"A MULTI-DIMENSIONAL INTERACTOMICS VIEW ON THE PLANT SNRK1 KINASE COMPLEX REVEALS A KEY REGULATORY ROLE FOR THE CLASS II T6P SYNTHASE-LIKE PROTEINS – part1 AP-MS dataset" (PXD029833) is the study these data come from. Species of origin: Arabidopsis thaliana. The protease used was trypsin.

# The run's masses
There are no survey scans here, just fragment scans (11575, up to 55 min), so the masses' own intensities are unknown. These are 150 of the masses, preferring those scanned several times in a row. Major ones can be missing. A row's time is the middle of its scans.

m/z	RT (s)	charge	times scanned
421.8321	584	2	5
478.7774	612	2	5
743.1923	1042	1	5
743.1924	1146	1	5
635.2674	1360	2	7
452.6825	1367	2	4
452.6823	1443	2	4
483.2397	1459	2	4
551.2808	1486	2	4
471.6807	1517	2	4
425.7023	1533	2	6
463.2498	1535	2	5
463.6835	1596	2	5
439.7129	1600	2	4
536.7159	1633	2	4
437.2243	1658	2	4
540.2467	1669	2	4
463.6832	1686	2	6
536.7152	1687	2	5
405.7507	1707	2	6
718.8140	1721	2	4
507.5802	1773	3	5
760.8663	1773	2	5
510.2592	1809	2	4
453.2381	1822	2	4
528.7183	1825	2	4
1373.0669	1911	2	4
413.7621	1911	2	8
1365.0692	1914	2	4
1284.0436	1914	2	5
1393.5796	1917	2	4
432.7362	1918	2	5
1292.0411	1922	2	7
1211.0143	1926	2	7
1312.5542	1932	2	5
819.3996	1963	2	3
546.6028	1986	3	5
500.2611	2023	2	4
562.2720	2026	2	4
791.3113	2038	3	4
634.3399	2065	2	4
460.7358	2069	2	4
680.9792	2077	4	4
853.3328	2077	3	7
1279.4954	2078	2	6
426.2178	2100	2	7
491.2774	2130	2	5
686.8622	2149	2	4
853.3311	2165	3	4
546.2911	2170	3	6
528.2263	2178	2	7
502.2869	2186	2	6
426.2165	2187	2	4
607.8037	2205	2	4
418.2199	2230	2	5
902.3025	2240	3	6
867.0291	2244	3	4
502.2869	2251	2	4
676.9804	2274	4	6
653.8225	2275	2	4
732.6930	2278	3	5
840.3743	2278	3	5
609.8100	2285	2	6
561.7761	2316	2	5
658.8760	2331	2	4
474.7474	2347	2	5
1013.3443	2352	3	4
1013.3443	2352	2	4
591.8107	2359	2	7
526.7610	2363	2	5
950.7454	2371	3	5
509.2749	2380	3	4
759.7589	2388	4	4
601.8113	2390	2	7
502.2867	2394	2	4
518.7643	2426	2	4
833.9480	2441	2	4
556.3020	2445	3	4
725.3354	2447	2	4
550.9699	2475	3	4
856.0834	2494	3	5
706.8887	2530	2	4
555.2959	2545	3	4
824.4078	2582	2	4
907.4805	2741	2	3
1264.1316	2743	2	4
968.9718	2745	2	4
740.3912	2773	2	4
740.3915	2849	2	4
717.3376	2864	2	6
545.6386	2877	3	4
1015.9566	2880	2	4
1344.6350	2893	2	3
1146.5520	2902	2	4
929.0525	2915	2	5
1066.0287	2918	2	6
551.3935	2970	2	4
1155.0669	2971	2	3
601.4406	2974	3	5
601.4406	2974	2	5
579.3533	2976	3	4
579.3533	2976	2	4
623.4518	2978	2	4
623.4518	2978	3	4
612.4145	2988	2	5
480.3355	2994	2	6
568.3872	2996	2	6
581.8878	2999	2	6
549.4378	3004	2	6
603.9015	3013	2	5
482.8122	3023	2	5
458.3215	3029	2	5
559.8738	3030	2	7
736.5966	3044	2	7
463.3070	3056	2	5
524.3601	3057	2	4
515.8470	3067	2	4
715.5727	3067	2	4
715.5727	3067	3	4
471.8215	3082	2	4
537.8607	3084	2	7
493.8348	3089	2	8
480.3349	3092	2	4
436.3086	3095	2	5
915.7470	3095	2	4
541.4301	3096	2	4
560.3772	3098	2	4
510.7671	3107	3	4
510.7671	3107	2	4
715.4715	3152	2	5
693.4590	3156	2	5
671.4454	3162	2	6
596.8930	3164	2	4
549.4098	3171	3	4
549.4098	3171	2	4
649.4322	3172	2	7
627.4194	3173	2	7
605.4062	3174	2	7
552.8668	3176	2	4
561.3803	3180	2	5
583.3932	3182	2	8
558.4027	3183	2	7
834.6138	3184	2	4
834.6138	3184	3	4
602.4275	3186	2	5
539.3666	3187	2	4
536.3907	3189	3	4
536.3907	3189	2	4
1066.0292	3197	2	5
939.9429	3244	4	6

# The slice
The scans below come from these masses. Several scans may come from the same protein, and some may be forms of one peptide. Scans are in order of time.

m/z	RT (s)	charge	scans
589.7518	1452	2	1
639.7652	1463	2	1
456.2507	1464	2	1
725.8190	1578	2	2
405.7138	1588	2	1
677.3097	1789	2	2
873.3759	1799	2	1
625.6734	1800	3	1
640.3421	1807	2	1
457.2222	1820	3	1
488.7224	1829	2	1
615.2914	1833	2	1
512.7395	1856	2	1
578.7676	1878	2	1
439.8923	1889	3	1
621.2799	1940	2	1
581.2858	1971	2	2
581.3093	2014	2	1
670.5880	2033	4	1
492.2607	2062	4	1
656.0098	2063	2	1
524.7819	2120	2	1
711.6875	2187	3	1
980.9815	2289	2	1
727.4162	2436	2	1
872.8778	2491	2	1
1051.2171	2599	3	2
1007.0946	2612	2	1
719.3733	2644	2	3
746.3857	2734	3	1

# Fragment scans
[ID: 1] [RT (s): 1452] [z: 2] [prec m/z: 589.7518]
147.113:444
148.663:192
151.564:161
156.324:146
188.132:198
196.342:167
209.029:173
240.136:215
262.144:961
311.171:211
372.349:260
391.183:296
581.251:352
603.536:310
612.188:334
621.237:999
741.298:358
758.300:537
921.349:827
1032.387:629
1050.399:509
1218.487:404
Peptide candidates:
1) KEYHDDEDK	99%
Source protein: Uncharacterized protein (AXX17_At3g31880, A0A178VBF3)
Annotation:
147.113: y1
240.136: b2-H2O
262.144: y2
391.183: y3
621.237: y5
758.300: y6
921.349: y7
1032.387: b8
1050.399: y8

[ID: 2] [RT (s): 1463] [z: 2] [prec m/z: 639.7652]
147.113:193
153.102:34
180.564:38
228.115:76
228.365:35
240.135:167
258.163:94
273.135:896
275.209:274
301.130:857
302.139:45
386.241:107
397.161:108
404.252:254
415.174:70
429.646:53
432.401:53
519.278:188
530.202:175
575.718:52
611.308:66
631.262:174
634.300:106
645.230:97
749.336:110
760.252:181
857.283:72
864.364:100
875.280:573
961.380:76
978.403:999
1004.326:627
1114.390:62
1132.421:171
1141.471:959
Peptide candidates:
1) HYNDDDDEKK	99%
Source protein: Uncharacterized protein (AXX17_At3g31880, A0A178VBF3)
Annotation:
147.113: y1
273.135: a2
275.209: y2
301.130: b2
386.241: y3-H2O
397.161: b3-H2O
404.252: y3
415.174: b3
519.278: y4
530.202: b4
634.300: y5
645.230: b5
749.336: y6
760.252: b6
864.364: y7
875.280: b7
961.380: y8-NH3
978.403: y8
1004.326: b8
1132.421: b9
1141.471: y9

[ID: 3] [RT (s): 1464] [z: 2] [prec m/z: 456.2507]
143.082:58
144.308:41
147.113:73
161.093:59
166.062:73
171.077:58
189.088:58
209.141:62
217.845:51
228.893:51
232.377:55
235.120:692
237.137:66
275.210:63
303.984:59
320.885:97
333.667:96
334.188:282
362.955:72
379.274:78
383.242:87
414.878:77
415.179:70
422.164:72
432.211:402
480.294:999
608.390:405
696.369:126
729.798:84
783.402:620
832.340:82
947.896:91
Peptide candidates:
1) KSTDPHVK	99%
Source protein: Cyclin-like protein (At1g70620, A0A1P8AML1)
Annotation:
147.113: y1
161.093: internal-ST-CO
171.077: internal-ST-H2O
189.088: internal-ST
209.141: internal-HV-CO
235.120: internal-PH
237.137: internal-HV
333.667: b6++
334.188: internal-PHV
383.242: y3
415.179: b4-NH3
432.211: b4
480.294: y4
696.369: y6
783.402: y7

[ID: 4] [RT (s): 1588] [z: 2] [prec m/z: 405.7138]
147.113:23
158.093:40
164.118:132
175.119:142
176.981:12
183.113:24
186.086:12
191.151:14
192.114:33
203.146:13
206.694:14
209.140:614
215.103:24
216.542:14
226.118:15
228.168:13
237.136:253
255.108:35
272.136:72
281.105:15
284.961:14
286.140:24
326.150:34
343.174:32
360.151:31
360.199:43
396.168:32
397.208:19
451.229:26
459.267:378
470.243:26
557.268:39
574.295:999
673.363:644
Peptide candidates:
1) HVDVANR	99%
Source protein: UBP1-associated protein 2A (UBA2A, Q9LES2)
Annotation:
158.093: y1-NH3
175.119: y1
186.086: internal-AN
209.140: a2
215.103: internal-VD
226.118: b4++
237.136: b2
272.136: y2-NH3
286.140: internal-DVA
343.174: y3-NH3
360.199: y3
451.229: b4
459.267: y4
557.268: y5-NH3
574.295: y5
673.363: y6

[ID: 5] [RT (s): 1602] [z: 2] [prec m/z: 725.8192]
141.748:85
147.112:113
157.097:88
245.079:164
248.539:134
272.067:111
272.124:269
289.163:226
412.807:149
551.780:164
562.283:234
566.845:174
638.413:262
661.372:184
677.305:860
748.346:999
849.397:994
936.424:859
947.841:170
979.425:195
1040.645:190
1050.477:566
Peptide candidates:
1) VGDENSTAN[Deamidated]GEASAK	98%
Source protein: Small-subunit processome Utp12 domain-containing protein (At3g21540, A0A654FBA3)
Annotation:
147.112: y1
157.097: b2
245.079: internal-DE
272.124: b3
562.283: y6
677.305: y7
748.346: y8
849.397: y9
936.424: y10
1050.477: y11

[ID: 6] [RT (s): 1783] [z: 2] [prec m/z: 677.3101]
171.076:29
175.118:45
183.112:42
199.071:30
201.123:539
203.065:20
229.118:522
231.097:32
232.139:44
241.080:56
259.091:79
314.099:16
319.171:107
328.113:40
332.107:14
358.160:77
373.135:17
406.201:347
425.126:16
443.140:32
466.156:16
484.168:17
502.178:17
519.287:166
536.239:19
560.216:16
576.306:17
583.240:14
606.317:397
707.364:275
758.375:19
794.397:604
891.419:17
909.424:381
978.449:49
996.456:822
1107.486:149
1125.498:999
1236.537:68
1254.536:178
Peptide candidates:
1) VEESDSTSLSSGR	99%
Source protein: hypothetical protein (At5g62760, A0A654GDK5)
Annotation:
175.118: y1
201.123: a2
203.065: internal-SD
229.118: b2
231.097: internal-EE-CO
232.139: y2
241.080: internal-EE-H2O
259.091: internal-EE
314.099: internal-ESD-H2O
319.171: y3
332.107: internal-ESD
358.160: b3
406.201: y4
519.287: y5
560.216: b5
606.317: y6
707.364: y7
794.397: y8
891.419: y9-H2O
909.424: y9
978.449: y10-H2O
996.456: y10
1107.486: y11-H2O
1125.498: y11
1236.537: y12-H2O
1254.536: y12

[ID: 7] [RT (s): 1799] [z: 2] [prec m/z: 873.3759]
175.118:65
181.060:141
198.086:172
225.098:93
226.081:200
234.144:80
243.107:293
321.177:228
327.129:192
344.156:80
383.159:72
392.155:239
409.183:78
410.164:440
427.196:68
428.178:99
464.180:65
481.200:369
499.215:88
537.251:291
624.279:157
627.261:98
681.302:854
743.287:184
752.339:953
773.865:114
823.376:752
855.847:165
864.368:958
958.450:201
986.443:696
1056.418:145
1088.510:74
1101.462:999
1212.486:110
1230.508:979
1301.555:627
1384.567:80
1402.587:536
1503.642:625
Peptide candidates:
1) QNTTAEDYAAGSSESSK	99%
Source protein: Clustered mitochondria protein (FMT, F4J5S1)
Annotation:
225.098: b2-H2O
226.081: b2-NH3
234.144: y2
243.107: b2
321.177: y3
327.129: b3-NH3
344.156: b3
427.196: b4-H2O
428.178: b4-NH3
499.215: b5-NH3
537.251: y5
624.279: y6
627.261: b6-H2O
681.302: y7
743.287: b7-NH3
752.339: y8
823.376: y9
864.368: precursor-H2O++
986.443: y10
1101.462: y11
1212.486: y12-H2O
1230.508: y12
1301.555: y13
1384.567: y14-H2O
1402.587: y14
1503.642: y15

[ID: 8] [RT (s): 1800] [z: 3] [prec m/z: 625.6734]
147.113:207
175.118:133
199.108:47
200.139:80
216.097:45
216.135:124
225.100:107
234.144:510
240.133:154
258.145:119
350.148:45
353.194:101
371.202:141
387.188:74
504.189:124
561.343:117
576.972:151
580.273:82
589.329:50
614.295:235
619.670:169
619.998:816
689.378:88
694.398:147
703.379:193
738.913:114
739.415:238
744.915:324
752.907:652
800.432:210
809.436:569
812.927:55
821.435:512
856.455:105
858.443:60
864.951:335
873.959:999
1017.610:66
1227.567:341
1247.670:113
Peptide candidates:
1) KEETHEILRPTAVHSK	99%
Source protein: Transcription factor KUA1 (KUA1, Q9LVS0)
Annotation:
147.113: y1
199.108: internal-PT
216.135: y2-H2O
225.100: internal-HS
234.144: y2
240.133: b2-H2O
258.145: b2
353.194: y3-H2O
371.202: y3
387.188: b3
561.343: y10++
619.670: precursor-H2O+++
619.998: precursor-NH3+++
694.398: y12++
703.379: b12++
739.415: y7
744.915: y13++
752.907: b13++
800.432: y14-H2O++
809.436: y14++
812.927: b14-NH3++
821.435: b14++
864.951: b15++
873.959: y15++

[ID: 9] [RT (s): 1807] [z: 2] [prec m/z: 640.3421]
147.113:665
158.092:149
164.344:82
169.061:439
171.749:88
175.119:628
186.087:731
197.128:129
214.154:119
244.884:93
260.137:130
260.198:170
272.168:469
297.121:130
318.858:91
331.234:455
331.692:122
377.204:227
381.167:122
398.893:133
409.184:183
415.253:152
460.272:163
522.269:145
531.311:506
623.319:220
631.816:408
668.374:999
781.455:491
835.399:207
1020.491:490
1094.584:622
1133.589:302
Peptide candidates:
1) GQGQQIHAEAIK	99%
Source protein: Pentatricopeptide repeat-containing protein At2g41080 (PCMP-H29, Q8S9M4)
Annotation:
147.113: y1
158.092: a2
169.061: b2-NH3
186.087: b2
260.198: y2
331.234: y3
409.184: internal-HAEA
460.272: y4
531.311: y5
631.816: precursor-NH3++
668.374: y6
781.455: y7
1020.491: b10
1094.584: y10
1133.589: b11

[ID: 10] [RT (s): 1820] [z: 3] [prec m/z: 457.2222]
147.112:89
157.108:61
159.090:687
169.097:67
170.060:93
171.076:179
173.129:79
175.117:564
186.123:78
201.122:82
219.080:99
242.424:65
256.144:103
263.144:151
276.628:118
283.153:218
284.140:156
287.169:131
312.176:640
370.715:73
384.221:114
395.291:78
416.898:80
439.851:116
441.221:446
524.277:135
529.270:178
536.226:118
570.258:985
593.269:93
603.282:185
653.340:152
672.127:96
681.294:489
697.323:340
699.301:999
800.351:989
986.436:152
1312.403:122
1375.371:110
Peptide candidates:
1) KGTPWTEEEHR	99%
Source protein: Transcription factor KUA1 (KUA1, Q9LVS0)
Annotation:
157.108: y1-H2O
159.090: imm W
169.097: b2-NH3
175.117: y1
186.123: b2
256.144: internal-PW-CO
276.628: y4-H2O++
284.140: internal-PW
287.169: b3
312.176: y2
384.221: b4
441.221: y3
570.258: y4
653.340: b6-H2O
681.294: y5-H2O
699.301: y5
800.351: y6
986.436: y7

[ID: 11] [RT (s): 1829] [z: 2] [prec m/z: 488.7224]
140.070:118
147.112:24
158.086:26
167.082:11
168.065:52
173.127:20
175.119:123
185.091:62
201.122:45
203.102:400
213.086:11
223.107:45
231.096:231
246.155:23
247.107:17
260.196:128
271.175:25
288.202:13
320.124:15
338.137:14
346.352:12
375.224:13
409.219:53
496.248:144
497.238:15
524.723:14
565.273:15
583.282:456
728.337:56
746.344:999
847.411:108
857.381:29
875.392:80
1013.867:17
Peptide candidates:
1) TEYSSYAR	99%
Source protein: Uncharacterized protein (AXX17_At3g31880, A0A178VBF3)
Annotation:
175.119: y1
203.102: a2
213.086: b2-H2O
231.096: b2
246.155: y2
409.219: y3
496.248: y4
565.273: y5-H2O
583.282: y5
728.337: y6-H2O
746.344: y6
857.381: y7-H2O
875.392: y7

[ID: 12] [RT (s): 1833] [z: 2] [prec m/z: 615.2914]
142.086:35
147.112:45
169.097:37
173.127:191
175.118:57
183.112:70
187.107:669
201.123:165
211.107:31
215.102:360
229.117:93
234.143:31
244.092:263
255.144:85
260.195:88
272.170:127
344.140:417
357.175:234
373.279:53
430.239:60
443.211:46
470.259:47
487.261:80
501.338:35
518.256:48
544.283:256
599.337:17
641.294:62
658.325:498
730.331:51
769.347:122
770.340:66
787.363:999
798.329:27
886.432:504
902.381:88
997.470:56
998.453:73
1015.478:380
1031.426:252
Peptide candidates:
1) DVEVENGGSAPR	99%
Source protein: hypothetical protein (At5g62760, A0A654GDK5)
Annotation:
169.097: internal-AP
175.118: y1
187.107: a2
211.107: internal-VE-H2O
215.102: b2
229.117: internal-VE
244.092: internal-EN
255.144: y2-NH3
272.170: y2
344.140: b3
430.239: y4
443.211: b4
487.261: y5
544.283: y6
641.294: y7-NH3
658.325: y7
769.347: y8-H2O
770.340: y8-NH3
787.363: y8
886.432: y9
997.470: y10-H2O
998.453: y10-NH3
1015.478: y10
Likely co-fragmented peptide: TVEDGPDDVER [z=2] - b2 201.123, y4 518.256, y6 730.331, y8 902.381, y9 1031.426

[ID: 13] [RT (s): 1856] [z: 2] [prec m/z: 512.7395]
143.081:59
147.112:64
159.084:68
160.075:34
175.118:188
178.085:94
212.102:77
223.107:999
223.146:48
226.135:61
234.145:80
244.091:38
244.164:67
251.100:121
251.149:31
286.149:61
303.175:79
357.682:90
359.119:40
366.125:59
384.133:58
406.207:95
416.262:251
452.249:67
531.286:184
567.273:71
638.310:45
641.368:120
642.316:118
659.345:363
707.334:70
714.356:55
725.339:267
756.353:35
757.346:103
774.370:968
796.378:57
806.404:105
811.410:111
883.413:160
Peptide candidates:
1) SYDQDLQR	99%
Source protein: Probable alpha,alpha-trehalose-phosphate synthase [UDP-forming] 11 (TPS11, Q9ZV48)
Annotation:
175.118: y1
223.107: a2
244.091: internal-DQ
251.100: b2
286.149: y2-NH3
303.175: y2
359.119: internal-DQD
366.125: b3
416.262: y3
531.286: y4
642.316: y5-NH3
659.345: y5
756.353: y6-H2O
757.346: y6-NH3
774.370: y6

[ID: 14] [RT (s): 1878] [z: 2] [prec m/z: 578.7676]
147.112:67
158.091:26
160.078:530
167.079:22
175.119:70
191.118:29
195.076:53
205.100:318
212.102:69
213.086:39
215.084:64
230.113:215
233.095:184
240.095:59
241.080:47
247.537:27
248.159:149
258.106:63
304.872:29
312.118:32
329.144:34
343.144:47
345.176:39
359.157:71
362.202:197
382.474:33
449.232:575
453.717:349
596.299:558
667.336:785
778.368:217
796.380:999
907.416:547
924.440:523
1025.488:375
Peptide candidates:
1) MTQEAFSNTK	99%
Source protein: Pre-mRNA-processing-splicing factor 8A (PRP8A, Q9SSD2)
Annotation:
147.112: y1
205.100: a2
212.102: internal-TQ-H2O
215.084: b2-H2O
230.113: internal-TQ
233.095: b2
240.095: internal-QE-H2O
248.159: y2
258.106: internal-QE
329.144: internal-QEA
343.144: b3-H2O
345.176: y3-NH3
359.157: internal-TQE
362.202: y3
449.232: y4
453.717: y8-H2O++
596.299: y5
667.336: y6
778.368: y7-H2O
796.380: y7
907.416: y8-NH3
924.440: y8
1025.488: y9

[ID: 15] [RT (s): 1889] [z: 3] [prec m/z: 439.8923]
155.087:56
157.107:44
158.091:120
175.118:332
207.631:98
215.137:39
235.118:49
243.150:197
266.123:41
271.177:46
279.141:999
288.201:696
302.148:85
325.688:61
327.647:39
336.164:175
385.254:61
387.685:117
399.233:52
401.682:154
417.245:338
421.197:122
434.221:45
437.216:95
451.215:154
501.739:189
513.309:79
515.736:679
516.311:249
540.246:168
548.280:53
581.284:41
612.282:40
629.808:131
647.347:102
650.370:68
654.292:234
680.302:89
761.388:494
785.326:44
Peptide candidates:
1) RREDNMVEIR	99%
Source protein: Importin subunit alpha-2 (IMPA2, F4JL11) (or a close relative)
Annotation:
157.107: b2++
158.091: y1-NH3
175.118: y1
271.177: y2-NH3
279.141: b4++
288.201: y2
327.647: b5-NH3++
336.164: b5++
399.233: y3-H2O
401.682: b6++
417.245: y3
434.221: precursor-NH3+++
451.215: b7++
515.736: b8++
516.311: y4
540.246: b4-NH3
581.284: y9++
647.347: y5
654.292: b5-NH3
761.388: y6
785.326: b6-NH3

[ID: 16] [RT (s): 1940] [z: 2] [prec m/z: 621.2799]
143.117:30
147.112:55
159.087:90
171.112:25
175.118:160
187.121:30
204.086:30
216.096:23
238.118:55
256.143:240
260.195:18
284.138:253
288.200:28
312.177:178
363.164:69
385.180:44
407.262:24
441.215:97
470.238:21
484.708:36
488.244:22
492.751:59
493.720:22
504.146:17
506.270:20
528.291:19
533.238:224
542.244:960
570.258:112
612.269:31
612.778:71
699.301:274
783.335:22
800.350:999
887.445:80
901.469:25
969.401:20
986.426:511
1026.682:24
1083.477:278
Compared with scan 10, this peptide measures about 128.10 Da lighter. Shared peaks include scan 10's y1, y2, y3, y4, y5, y6 and y7.
Peptide candidates:
1) GTPWTEEEHR	99%
Source protein: Transcription factor KUA1 (KUA1, Q9LVS0)
Annotation:
175.118: y1
238.118: b3-H2O
256.143: internal-PW-CO
284.138: internal-PW
312.177: y2
441.215: y3
484.708: y7-H2O++
493.720: y7++
533.238: y8-H2O++
542.244: y8++
570.258: y4
612.269: precursor-H2O++
699.301: y5
783.335: b7-H2O
800.350: y6
969.401: y7-NH3
986.426: y7
1083.477: y8

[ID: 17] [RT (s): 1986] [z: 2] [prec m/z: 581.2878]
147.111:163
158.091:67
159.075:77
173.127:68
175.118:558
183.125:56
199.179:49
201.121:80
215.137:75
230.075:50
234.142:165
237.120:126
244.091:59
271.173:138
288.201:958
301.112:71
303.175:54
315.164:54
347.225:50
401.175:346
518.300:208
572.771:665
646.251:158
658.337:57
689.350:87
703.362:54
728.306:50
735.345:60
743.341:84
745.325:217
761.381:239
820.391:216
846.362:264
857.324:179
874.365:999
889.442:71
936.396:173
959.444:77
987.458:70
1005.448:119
Peptide candidates:
1) REDNMVEIR	99%
Source protein: Importin subunit alpha-2 (IMPA2, F4JL11) (or a close relative)
Annotation:
158.091: y1-NH3
175.118: y1
230.075: internal-DN
271.173: y2-NH3
288.201: y2
401.175: b3
572.771: precursor-NH3++
646.251: b5
728.306: b6-NH3
745.325: b6
874.365: b7
987.458: b8

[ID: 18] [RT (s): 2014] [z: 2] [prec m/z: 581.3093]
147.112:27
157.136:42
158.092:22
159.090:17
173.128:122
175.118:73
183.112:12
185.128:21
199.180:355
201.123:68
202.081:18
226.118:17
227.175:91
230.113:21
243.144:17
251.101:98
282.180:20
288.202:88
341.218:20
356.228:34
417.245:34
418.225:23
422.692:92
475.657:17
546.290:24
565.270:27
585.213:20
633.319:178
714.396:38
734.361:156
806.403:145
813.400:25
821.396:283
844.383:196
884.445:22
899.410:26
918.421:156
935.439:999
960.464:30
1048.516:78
Peptide candidates:
1) LINSTSEEIR	99%
Source protein: Clustered mitochondria protein (FMT, F4J5S1)
Annotation:
158.092: y1-NH3
175.118: y1
199.180: a2
202.081: internal-NS
227.175: b2
288.202: y2
341.218: b3
417.245: y3
546.290: y4
633.319: y5
734.361: y6
821.396: y7
918.421: y8-NH3
935.439: y8
1048.516: y9

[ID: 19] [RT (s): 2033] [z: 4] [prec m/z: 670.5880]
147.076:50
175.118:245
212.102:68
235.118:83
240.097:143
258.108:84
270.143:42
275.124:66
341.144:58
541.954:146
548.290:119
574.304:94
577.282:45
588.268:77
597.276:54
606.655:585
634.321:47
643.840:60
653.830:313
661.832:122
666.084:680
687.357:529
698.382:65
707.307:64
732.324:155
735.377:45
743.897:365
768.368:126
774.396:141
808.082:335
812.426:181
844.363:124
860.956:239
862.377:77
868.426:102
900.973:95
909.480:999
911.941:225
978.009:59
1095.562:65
Peptide candidates:
1) EQTTQHHPPHISSLVVRPSGSNDR	99%
Source protein: RNA-binding protein-like protein (At4g28990, F4JM55)
Annotation:
175.118: y1
235.118: internal-HP
240.097: b2-H2O
258.108: b2
275.124: internal-HH
341.144: b3-H2O
541.954: y15+++
574.304: y16+++
597.276: b10++
606.655: y17+++
643.840: y12++
666.084: precursor-H2O++++
687.357: y13++
707.307: b6-H2O
732.324: y7
743.897: y14++
774.396: y21+++
808.082: y22+++
812.426: y15++
844.363: b7-H2O
860.956: y16++
862.377: b7
900.973: y17-NH3++
909.480: y17++
978.009: y18++

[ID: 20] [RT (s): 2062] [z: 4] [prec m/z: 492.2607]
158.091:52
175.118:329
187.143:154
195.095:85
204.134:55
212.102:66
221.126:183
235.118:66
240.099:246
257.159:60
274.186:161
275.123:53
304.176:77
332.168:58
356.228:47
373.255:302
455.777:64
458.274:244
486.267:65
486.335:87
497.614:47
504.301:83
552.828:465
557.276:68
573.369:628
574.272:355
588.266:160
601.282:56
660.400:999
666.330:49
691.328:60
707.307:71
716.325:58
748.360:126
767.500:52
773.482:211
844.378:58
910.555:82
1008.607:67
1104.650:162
Compared with scan 19, the neutral mass is about 713.31 Da lighter. Shared peaks include scan 19's y1. Shifted by that mass, divided by the ion's charge: that scan's y15++ to 455.777 (y8++ here), y16++ to 504.301 (y9++ here), y17++ to 552.828 (y10++ here).
Peptide candidates:
1) EQTTQHHPPHISSLVVR	99%
Source protein: RNA-binding protein-like protein (At4g28990, F4JM55)
Annotation:
158.091: y1-NH3
175.118: y1
235.118: internal-HP
240.099: b2-H2O
257.159: y2-NH3
274.186: y2
275.123: internal-HH
332.168: internal-HPP
356.228: y3-NH3
373.255: y3
455.777: y8++
486.335: y4
504.301: y9++
552.828: y10++
573.369: y5
588.266: b5
660.400: y6
707.307: b6-H2O
773.482: y7
910.555: y8
1104.650: y10

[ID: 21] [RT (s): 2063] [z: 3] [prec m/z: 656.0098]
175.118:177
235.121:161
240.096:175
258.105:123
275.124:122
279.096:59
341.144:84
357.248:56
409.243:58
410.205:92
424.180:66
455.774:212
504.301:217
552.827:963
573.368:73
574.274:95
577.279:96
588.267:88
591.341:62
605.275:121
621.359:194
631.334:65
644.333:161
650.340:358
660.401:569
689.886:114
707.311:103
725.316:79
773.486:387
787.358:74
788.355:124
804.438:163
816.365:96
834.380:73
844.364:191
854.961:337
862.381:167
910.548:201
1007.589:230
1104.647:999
The same neutral mass as scan 20, at another charge and at about the same time. The peaks in common include scan 20's y5, y6, y7, y8, y8++, y9++, y10 and y10++.
Peptide candidates:
1) EQTTQHHPPHISSLVVR	99%
Source protein: RNA-binding protein-like protein (At4g28990, F4JM55)
Annotation:
175.118: y1
240.096: b2-H2O
258.105: b2
275.124: internal-HH
341.144: b3-H2O
455.774: y8++
504.301: y9++
552.827: y10++
573.368: y5
588.267: b5
621.359: y11++
650.340: precursor-NH3+++
660.401: y6
689.886: y12++
707.311: b6-H2O
725.316: b6
773.486: y7
804.438: y14++
834.380: a7
844.364: b7-H2O
854.961: y15++
862.381: b7
910.548: y8
1007.589: y9
1104.647: y10

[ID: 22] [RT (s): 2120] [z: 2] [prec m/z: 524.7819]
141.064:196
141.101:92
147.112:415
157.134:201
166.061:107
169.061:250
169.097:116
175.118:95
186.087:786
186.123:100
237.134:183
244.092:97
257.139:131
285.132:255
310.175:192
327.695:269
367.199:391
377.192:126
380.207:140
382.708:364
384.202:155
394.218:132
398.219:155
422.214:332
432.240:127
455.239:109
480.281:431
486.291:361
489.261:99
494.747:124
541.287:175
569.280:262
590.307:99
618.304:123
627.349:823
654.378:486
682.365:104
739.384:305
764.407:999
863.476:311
Peptide candidates:
1) ANVHFIGYK	99%
Source protein: Histone deacetylase HDT2 (HDT2, Q56WH4)
Annotation:
147.112: y1
169.061: b2-NH3
186.087: b2
237.134: internal-VH
257.139: internal-HF-CO
285.132: internal-HF
310.175: y2
367.199: y3
382.708: y6++
384.202: internal-VHF
394.218: a4
398.219: internal-HFI
422.214: b4
432.240: y7++
455.239: internal-HFIG
480.281: y4
489.261: y8++
541.287: a5
569.280: b5
627.349: y5
682.365: b6
739.384: b7
764.407: y6
863.476: y7

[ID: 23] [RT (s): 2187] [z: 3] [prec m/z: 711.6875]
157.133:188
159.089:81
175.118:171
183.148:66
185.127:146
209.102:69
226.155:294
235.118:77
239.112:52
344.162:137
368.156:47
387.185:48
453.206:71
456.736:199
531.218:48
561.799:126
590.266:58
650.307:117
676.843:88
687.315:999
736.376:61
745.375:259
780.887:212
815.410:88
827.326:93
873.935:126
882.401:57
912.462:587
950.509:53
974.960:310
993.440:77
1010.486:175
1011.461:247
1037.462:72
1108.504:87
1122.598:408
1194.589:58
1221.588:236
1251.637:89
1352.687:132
Peptide candidates:
1) IASDWAHTEPLPKPHYDR	99%
Source protein: RNA-binding protein-like protein (At4g28990, F4JM55)
Annotation:
157.133: a2
159.089: imm W
175.118: y1
185.127: b2
209.102: internal-AH
226.155: internal-PK
235.118: internal-PH
239.112: internal-HT
344.162: y5++
368.156: internal-HTE
387.185: b4
453.206: y3
456.736: y7++
561.799: y9++
590.266: y4
650.307: y16+++
676.843: y11++
687.315: y5
736.376: y12-H2O++
745.375: y12++
780.887: y13++
815.410: y6
873.935: y14++
882.401: b8
912.462: y7
974.960: y16++
993.440: b9-H2O
1010.486: y17++
1108.504: b10
1122.598: y9
1221.588: b11
1251.637: y10
1352.687: y11

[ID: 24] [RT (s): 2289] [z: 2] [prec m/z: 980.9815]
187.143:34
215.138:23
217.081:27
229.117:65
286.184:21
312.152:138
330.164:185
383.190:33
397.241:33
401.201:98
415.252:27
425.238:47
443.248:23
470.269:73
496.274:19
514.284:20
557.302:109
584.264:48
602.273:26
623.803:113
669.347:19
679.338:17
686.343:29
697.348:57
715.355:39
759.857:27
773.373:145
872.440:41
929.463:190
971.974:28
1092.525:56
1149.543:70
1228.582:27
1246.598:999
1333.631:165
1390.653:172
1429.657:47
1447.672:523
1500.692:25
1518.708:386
Peptide candidates:
1) IDTIAGGSPGYGVSESPSPR[Methyl]	85%
2) none of these	15%
Source protein: hypothetical protein (At5g62760, A0A654GDK5)
Annotation:
187.143: internal-TI-CO
215.138: internal-TI
217.081: internal-DT
229.117: b2
286.184: y2
312.152: b3-H2O
330.164: b3
401.201: internal-DTIA
415.252: a4
425.238: b4-H2O
443.248: b4
470.269: y4
496.274: b5-H2O
514.284: b5
557.302: y5
623.803: y12++
686.343: y6
697.348: b8-H2O
715.355: b8
759.857: y16++
773.373: y7
872.440: y8
929.463: y9
971.974: precursor-H2O++
1092.525: y10
1149.543: y11
1228.582: y12-H2O
1246.598: y12
1333.631: y13
1390.653: y14
1429.657: y15-H2O
1447.672: y15
1500.692: y16-H2O
1518.708: y16

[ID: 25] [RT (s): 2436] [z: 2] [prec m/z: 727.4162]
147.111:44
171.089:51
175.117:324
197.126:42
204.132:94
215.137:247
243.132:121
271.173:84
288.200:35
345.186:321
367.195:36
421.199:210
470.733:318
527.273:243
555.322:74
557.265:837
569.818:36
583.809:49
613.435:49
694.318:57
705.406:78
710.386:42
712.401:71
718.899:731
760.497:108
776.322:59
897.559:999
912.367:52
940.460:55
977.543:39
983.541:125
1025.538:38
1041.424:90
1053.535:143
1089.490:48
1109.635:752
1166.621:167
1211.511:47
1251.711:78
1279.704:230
Peptide candidates:
1) STRPDHFVIILR	99%
Source protein: hypothetical protein (At5g62760, A0A654GDK5)
Annotation:
175.117: y1
271.173: y2-NH3
288.200: y2
345.186: b3
421.199: b7++
470.733: b8++
527.273: b9++
555.322: y9++
557.265: b5
583.809: b10++
613.435: y5
694.318: b6
718.899: precursor-NH3++
760.497: y6
897.559: y7
940.460: b8
1025.538: a9
1053.535: b9
1109.635: y9
1166.621: b10
1251.711: a11
1279.704: b11

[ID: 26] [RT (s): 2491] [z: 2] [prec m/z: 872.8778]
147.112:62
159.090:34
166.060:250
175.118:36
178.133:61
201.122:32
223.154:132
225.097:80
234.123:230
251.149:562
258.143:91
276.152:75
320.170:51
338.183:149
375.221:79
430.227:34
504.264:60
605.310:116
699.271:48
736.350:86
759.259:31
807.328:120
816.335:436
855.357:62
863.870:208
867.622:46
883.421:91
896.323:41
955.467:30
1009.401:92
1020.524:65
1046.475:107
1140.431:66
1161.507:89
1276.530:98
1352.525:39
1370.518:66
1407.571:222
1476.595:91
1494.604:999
Peptide candidates:
1) IHSMDDYFMTEVEK	99%
Source protein: hypothetical protein (At5g62760, A0A654GDK5)
Annotation:
147.112: y1
223.154: a2
225.097: internal-HS
251.149: b2
258.143: y2-H2O
276.152: y2
320.170: b3-H2O
338.183: b3
375.221: y3
504.264: y4
605.310: y5
699.271: b6
736.350: y6
807.328: y13-H2O++
816.335: y13++
863.870: precursor-H2O++
883.421: y7
1009.401: b8
1046.475: y8
1140.431: b9
1161.507: y9
1276.530: y10
1352.525: b11-H2O
1370.518: b11
1407.571: y11
1476.595: y12-H2O
1494.604: y12

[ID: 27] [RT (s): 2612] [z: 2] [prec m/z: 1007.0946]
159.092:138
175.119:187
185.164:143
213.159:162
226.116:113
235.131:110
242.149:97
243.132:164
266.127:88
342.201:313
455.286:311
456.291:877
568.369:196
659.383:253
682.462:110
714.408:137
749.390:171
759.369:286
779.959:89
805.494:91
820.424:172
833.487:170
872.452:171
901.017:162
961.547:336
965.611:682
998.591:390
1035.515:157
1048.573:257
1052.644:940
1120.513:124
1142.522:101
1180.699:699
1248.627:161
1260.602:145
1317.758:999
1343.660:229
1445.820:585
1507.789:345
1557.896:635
Peptide candidates:
1) LVELLQHQSPSVLIPALR	99%
Source protein: Importin subunit alpha-2 (IMPA2, F4JL11)
Annotation:
175.119: y1
185.164: a2
213.159: b2
242.149: internal-LQ
243.132: internal-EL
342.201: b3
455.286: b4
456.291: y4
568.369: b5
659.383: y12++
682.462: y6
779.959: y14++
805.494: a7
833.487: b7
901.017: y16++
961.547: b8
965.611: y9
1048.573: b9
1052.644: y10
1180.699: y11
1317.758: y12
1445.820: y13
1557.896: b14

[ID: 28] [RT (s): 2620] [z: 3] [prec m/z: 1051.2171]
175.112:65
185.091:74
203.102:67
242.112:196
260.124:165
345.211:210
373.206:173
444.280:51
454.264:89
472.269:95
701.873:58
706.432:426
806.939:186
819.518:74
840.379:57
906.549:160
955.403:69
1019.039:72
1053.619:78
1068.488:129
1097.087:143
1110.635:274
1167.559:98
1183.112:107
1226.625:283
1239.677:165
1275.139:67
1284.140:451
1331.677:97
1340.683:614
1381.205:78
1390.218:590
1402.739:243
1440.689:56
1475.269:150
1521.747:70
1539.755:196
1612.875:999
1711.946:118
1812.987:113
Peptide candidates:
1) TTGIVLDSGDGVSHTVPIYEGFSLPHAILR	95%
Source protein: Actin-8 (ACT8, Q96293) (or a close relative)
Annotation:
185.091: b2-H2O
203.102: b2
242.112: b3-H2O
260.124: b3
345.211: a4
373.206: b4
444.280: a5
454.264: b5-H2O
472.269: b5
701.873: y12++
706.432: y6
806.939: y14++
819.518: y7
906.549: y8
1019.039: y18++
1053.619: y9
1097.087: y20++
1110.635: y10
1183.112: y22++
1226.625: y23++
1239.677: y11
1275.139: y24-H2O++
1284.140: y24++
1381.205: y26-H2O++
1390.218: y26++
1402.739: y12
1440.689: b15
1475.269: y28++
1521.747: b16-H2O
1539.755: b16
1612.875: y14
1711.946: y15
1812.987: y16

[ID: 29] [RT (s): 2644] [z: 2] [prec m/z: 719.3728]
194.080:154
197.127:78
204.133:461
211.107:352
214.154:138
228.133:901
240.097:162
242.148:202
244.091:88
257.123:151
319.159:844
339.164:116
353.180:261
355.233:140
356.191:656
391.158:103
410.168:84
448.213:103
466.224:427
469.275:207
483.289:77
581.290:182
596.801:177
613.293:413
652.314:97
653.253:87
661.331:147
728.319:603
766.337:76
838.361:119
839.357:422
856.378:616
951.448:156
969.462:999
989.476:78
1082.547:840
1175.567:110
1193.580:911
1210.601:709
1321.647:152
Peptide candidates: not identified

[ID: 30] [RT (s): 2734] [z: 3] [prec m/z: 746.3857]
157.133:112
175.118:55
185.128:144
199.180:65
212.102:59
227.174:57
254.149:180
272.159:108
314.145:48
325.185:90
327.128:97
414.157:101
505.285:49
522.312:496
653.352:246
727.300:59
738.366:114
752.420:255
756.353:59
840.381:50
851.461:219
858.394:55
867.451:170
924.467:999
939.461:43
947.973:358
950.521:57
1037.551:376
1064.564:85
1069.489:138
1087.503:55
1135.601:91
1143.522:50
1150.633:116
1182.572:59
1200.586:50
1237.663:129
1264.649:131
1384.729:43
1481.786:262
Peptide candidates:
1) LASAPNDSPFSLLGDVMPHLR	99%
Source protein: Protein ESSENTIAL FOR POTEXVIRUS ACCUMULATION 1 (EXA1, Q9FMM3)
Annotation:
157.133: a2
175.118: y1
185.128: b2
199.180: internal-LL-CO
212.102: internal-PN
227.174: internal-LL
254.149: b3-H2O
272.159: b3
325.185: b4-H2O
327.128: internal-PND
414.157: internal-PNDS
505.285: y4-NH3
522.312: y4
653.352: y5
752.420: y6
756.353: b8
867.451: y7
924.467: y8
939.461: y17-NH3++
947.973: y17++
1037.551: y9
1069.489: b11-H2O
1087.503: b11
1150.633: y10
1182.572: b12-H2O
1200.586: b12
1237.663: y11
1384.729: y12
1481.786: y13

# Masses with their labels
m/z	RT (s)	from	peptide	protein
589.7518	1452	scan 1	KEYHDDEDK	Uncharacterized protein (A0A178VBF3)
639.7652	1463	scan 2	HYNDDDDEKK	Uncharacterized protein (A0A178VBF3)
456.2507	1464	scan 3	KSTDPHVK	Cyclin-like protein (A0A1P8AML1)
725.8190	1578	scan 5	VGDENSTAN[Deamidated]GEASAK	Small-subunit processome Utp12 domain-containing protein (A0A654FBA3)
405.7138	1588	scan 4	HVDVANR	UBA2A
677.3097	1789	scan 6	VEESDSTSLSSGR	hypothetical protein (A0A654GDK5)
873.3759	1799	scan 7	QNTTAEDYAAGSSESSK	FMT
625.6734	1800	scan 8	KEETHEILRPTAVHSK	KUA1
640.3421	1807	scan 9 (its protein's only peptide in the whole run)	GQGQQIHAEAIK	PCMP-H29 (rests on one peptide)
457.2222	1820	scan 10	KGTPWTEEEHR	KUA1
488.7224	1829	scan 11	TEYSSYAR	Uncharacterized protein (A0A178VBF3)
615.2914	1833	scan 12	DVEVENGGSAPR	hypothetical protein (A0A654GDK5)
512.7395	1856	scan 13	SYDQDLQR	TPS11
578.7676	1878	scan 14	MTQEAFSNTK	PRP8A
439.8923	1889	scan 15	RREDNMVEIR	IMPA2 (or a close relative)
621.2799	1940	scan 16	GTPWTEEEHR	KUA1
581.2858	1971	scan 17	REDNMVEIR	IMPA2 (or a close relative)
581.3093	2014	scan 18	LINSTSEEIR	FMT
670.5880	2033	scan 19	EQTTQHHPPHISSLVVRPSGSNDR	RNA-binding protein-like protein (F4JM55)
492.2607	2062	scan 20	EQTTQHHPPHISSLVVR	RNA-binding protein-like protein (F4JM55)
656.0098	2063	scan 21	EQTTQHHPPHISSLVVR	RNA-binding protein-like protein (F4JM55)
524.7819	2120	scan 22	ANVHFIGYK	HDT2
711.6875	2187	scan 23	IASDWAHTEPLPKPHYDR	RNA-binding protein-like protein (F4JM55)
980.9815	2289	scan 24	IDTIAGGSPGYGVSESPSPR[Methyl]	hypothetical protein (A0A654GDK5)
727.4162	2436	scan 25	STRPDHFVIILR	hypothetical protein (A0A654GDK5)
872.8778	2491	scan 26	IHSMDDYFMTEVEK	hypothetical protein (A0A654GDK5)
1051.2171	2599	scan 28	TTGIVLDSGDGVSHTVPIYEGFSLPHAILR	ACT8 (or a close relative)
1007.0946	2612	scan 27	LVELLQHQSPSVLIPALR	IMPA2
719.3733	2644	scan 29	unassigned	-
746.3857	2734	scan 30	LASAPNDSPFSLLGDVMPHLR	EXA1

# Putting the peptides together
- Scans 1, 2 and 11: 3 peptides of Uncharacterized protein (AXX17_At3g31880, A0A178VBF3). These scans cover residues 77-84, 223-232 and 266-274 of its 312 residues.
- Scans 6, 12, 24, 25 and 26: 5 peptides of hypothetical protein (At5g62760, A0A654GDK5). These scans cover residues 115-134, 271-282 and 298-336 of its 644 residues.
- Scans 7 and 18: 2 peptides of Clustered mitochondria protein (FMT, F4J5S1). These scans cover residues 259-268 and 743-759 of its 1407 residues.
- Scans 8, 10 and 16: 3 peptides of Transcription factor KUA1 (KUA1, Q9LVS0). These scans cover residues 94-104 and 288-303 of its 365 residues.
- Scans 15, 17 and 27: 3 peptides of Importin subunit alpha-2 (IMPA2, F4JL11). These scans cover residues 28-37 and 294-311 of its 535 residues. 2 of the peptides could also come from a close relative.
- Scans 19, 20, 21 and 23: 3 peptides of RNA-binding protein-like protein (At4g28990, F4JM55). These scans cover residues 7-30 and 301-318 of its 395 residues.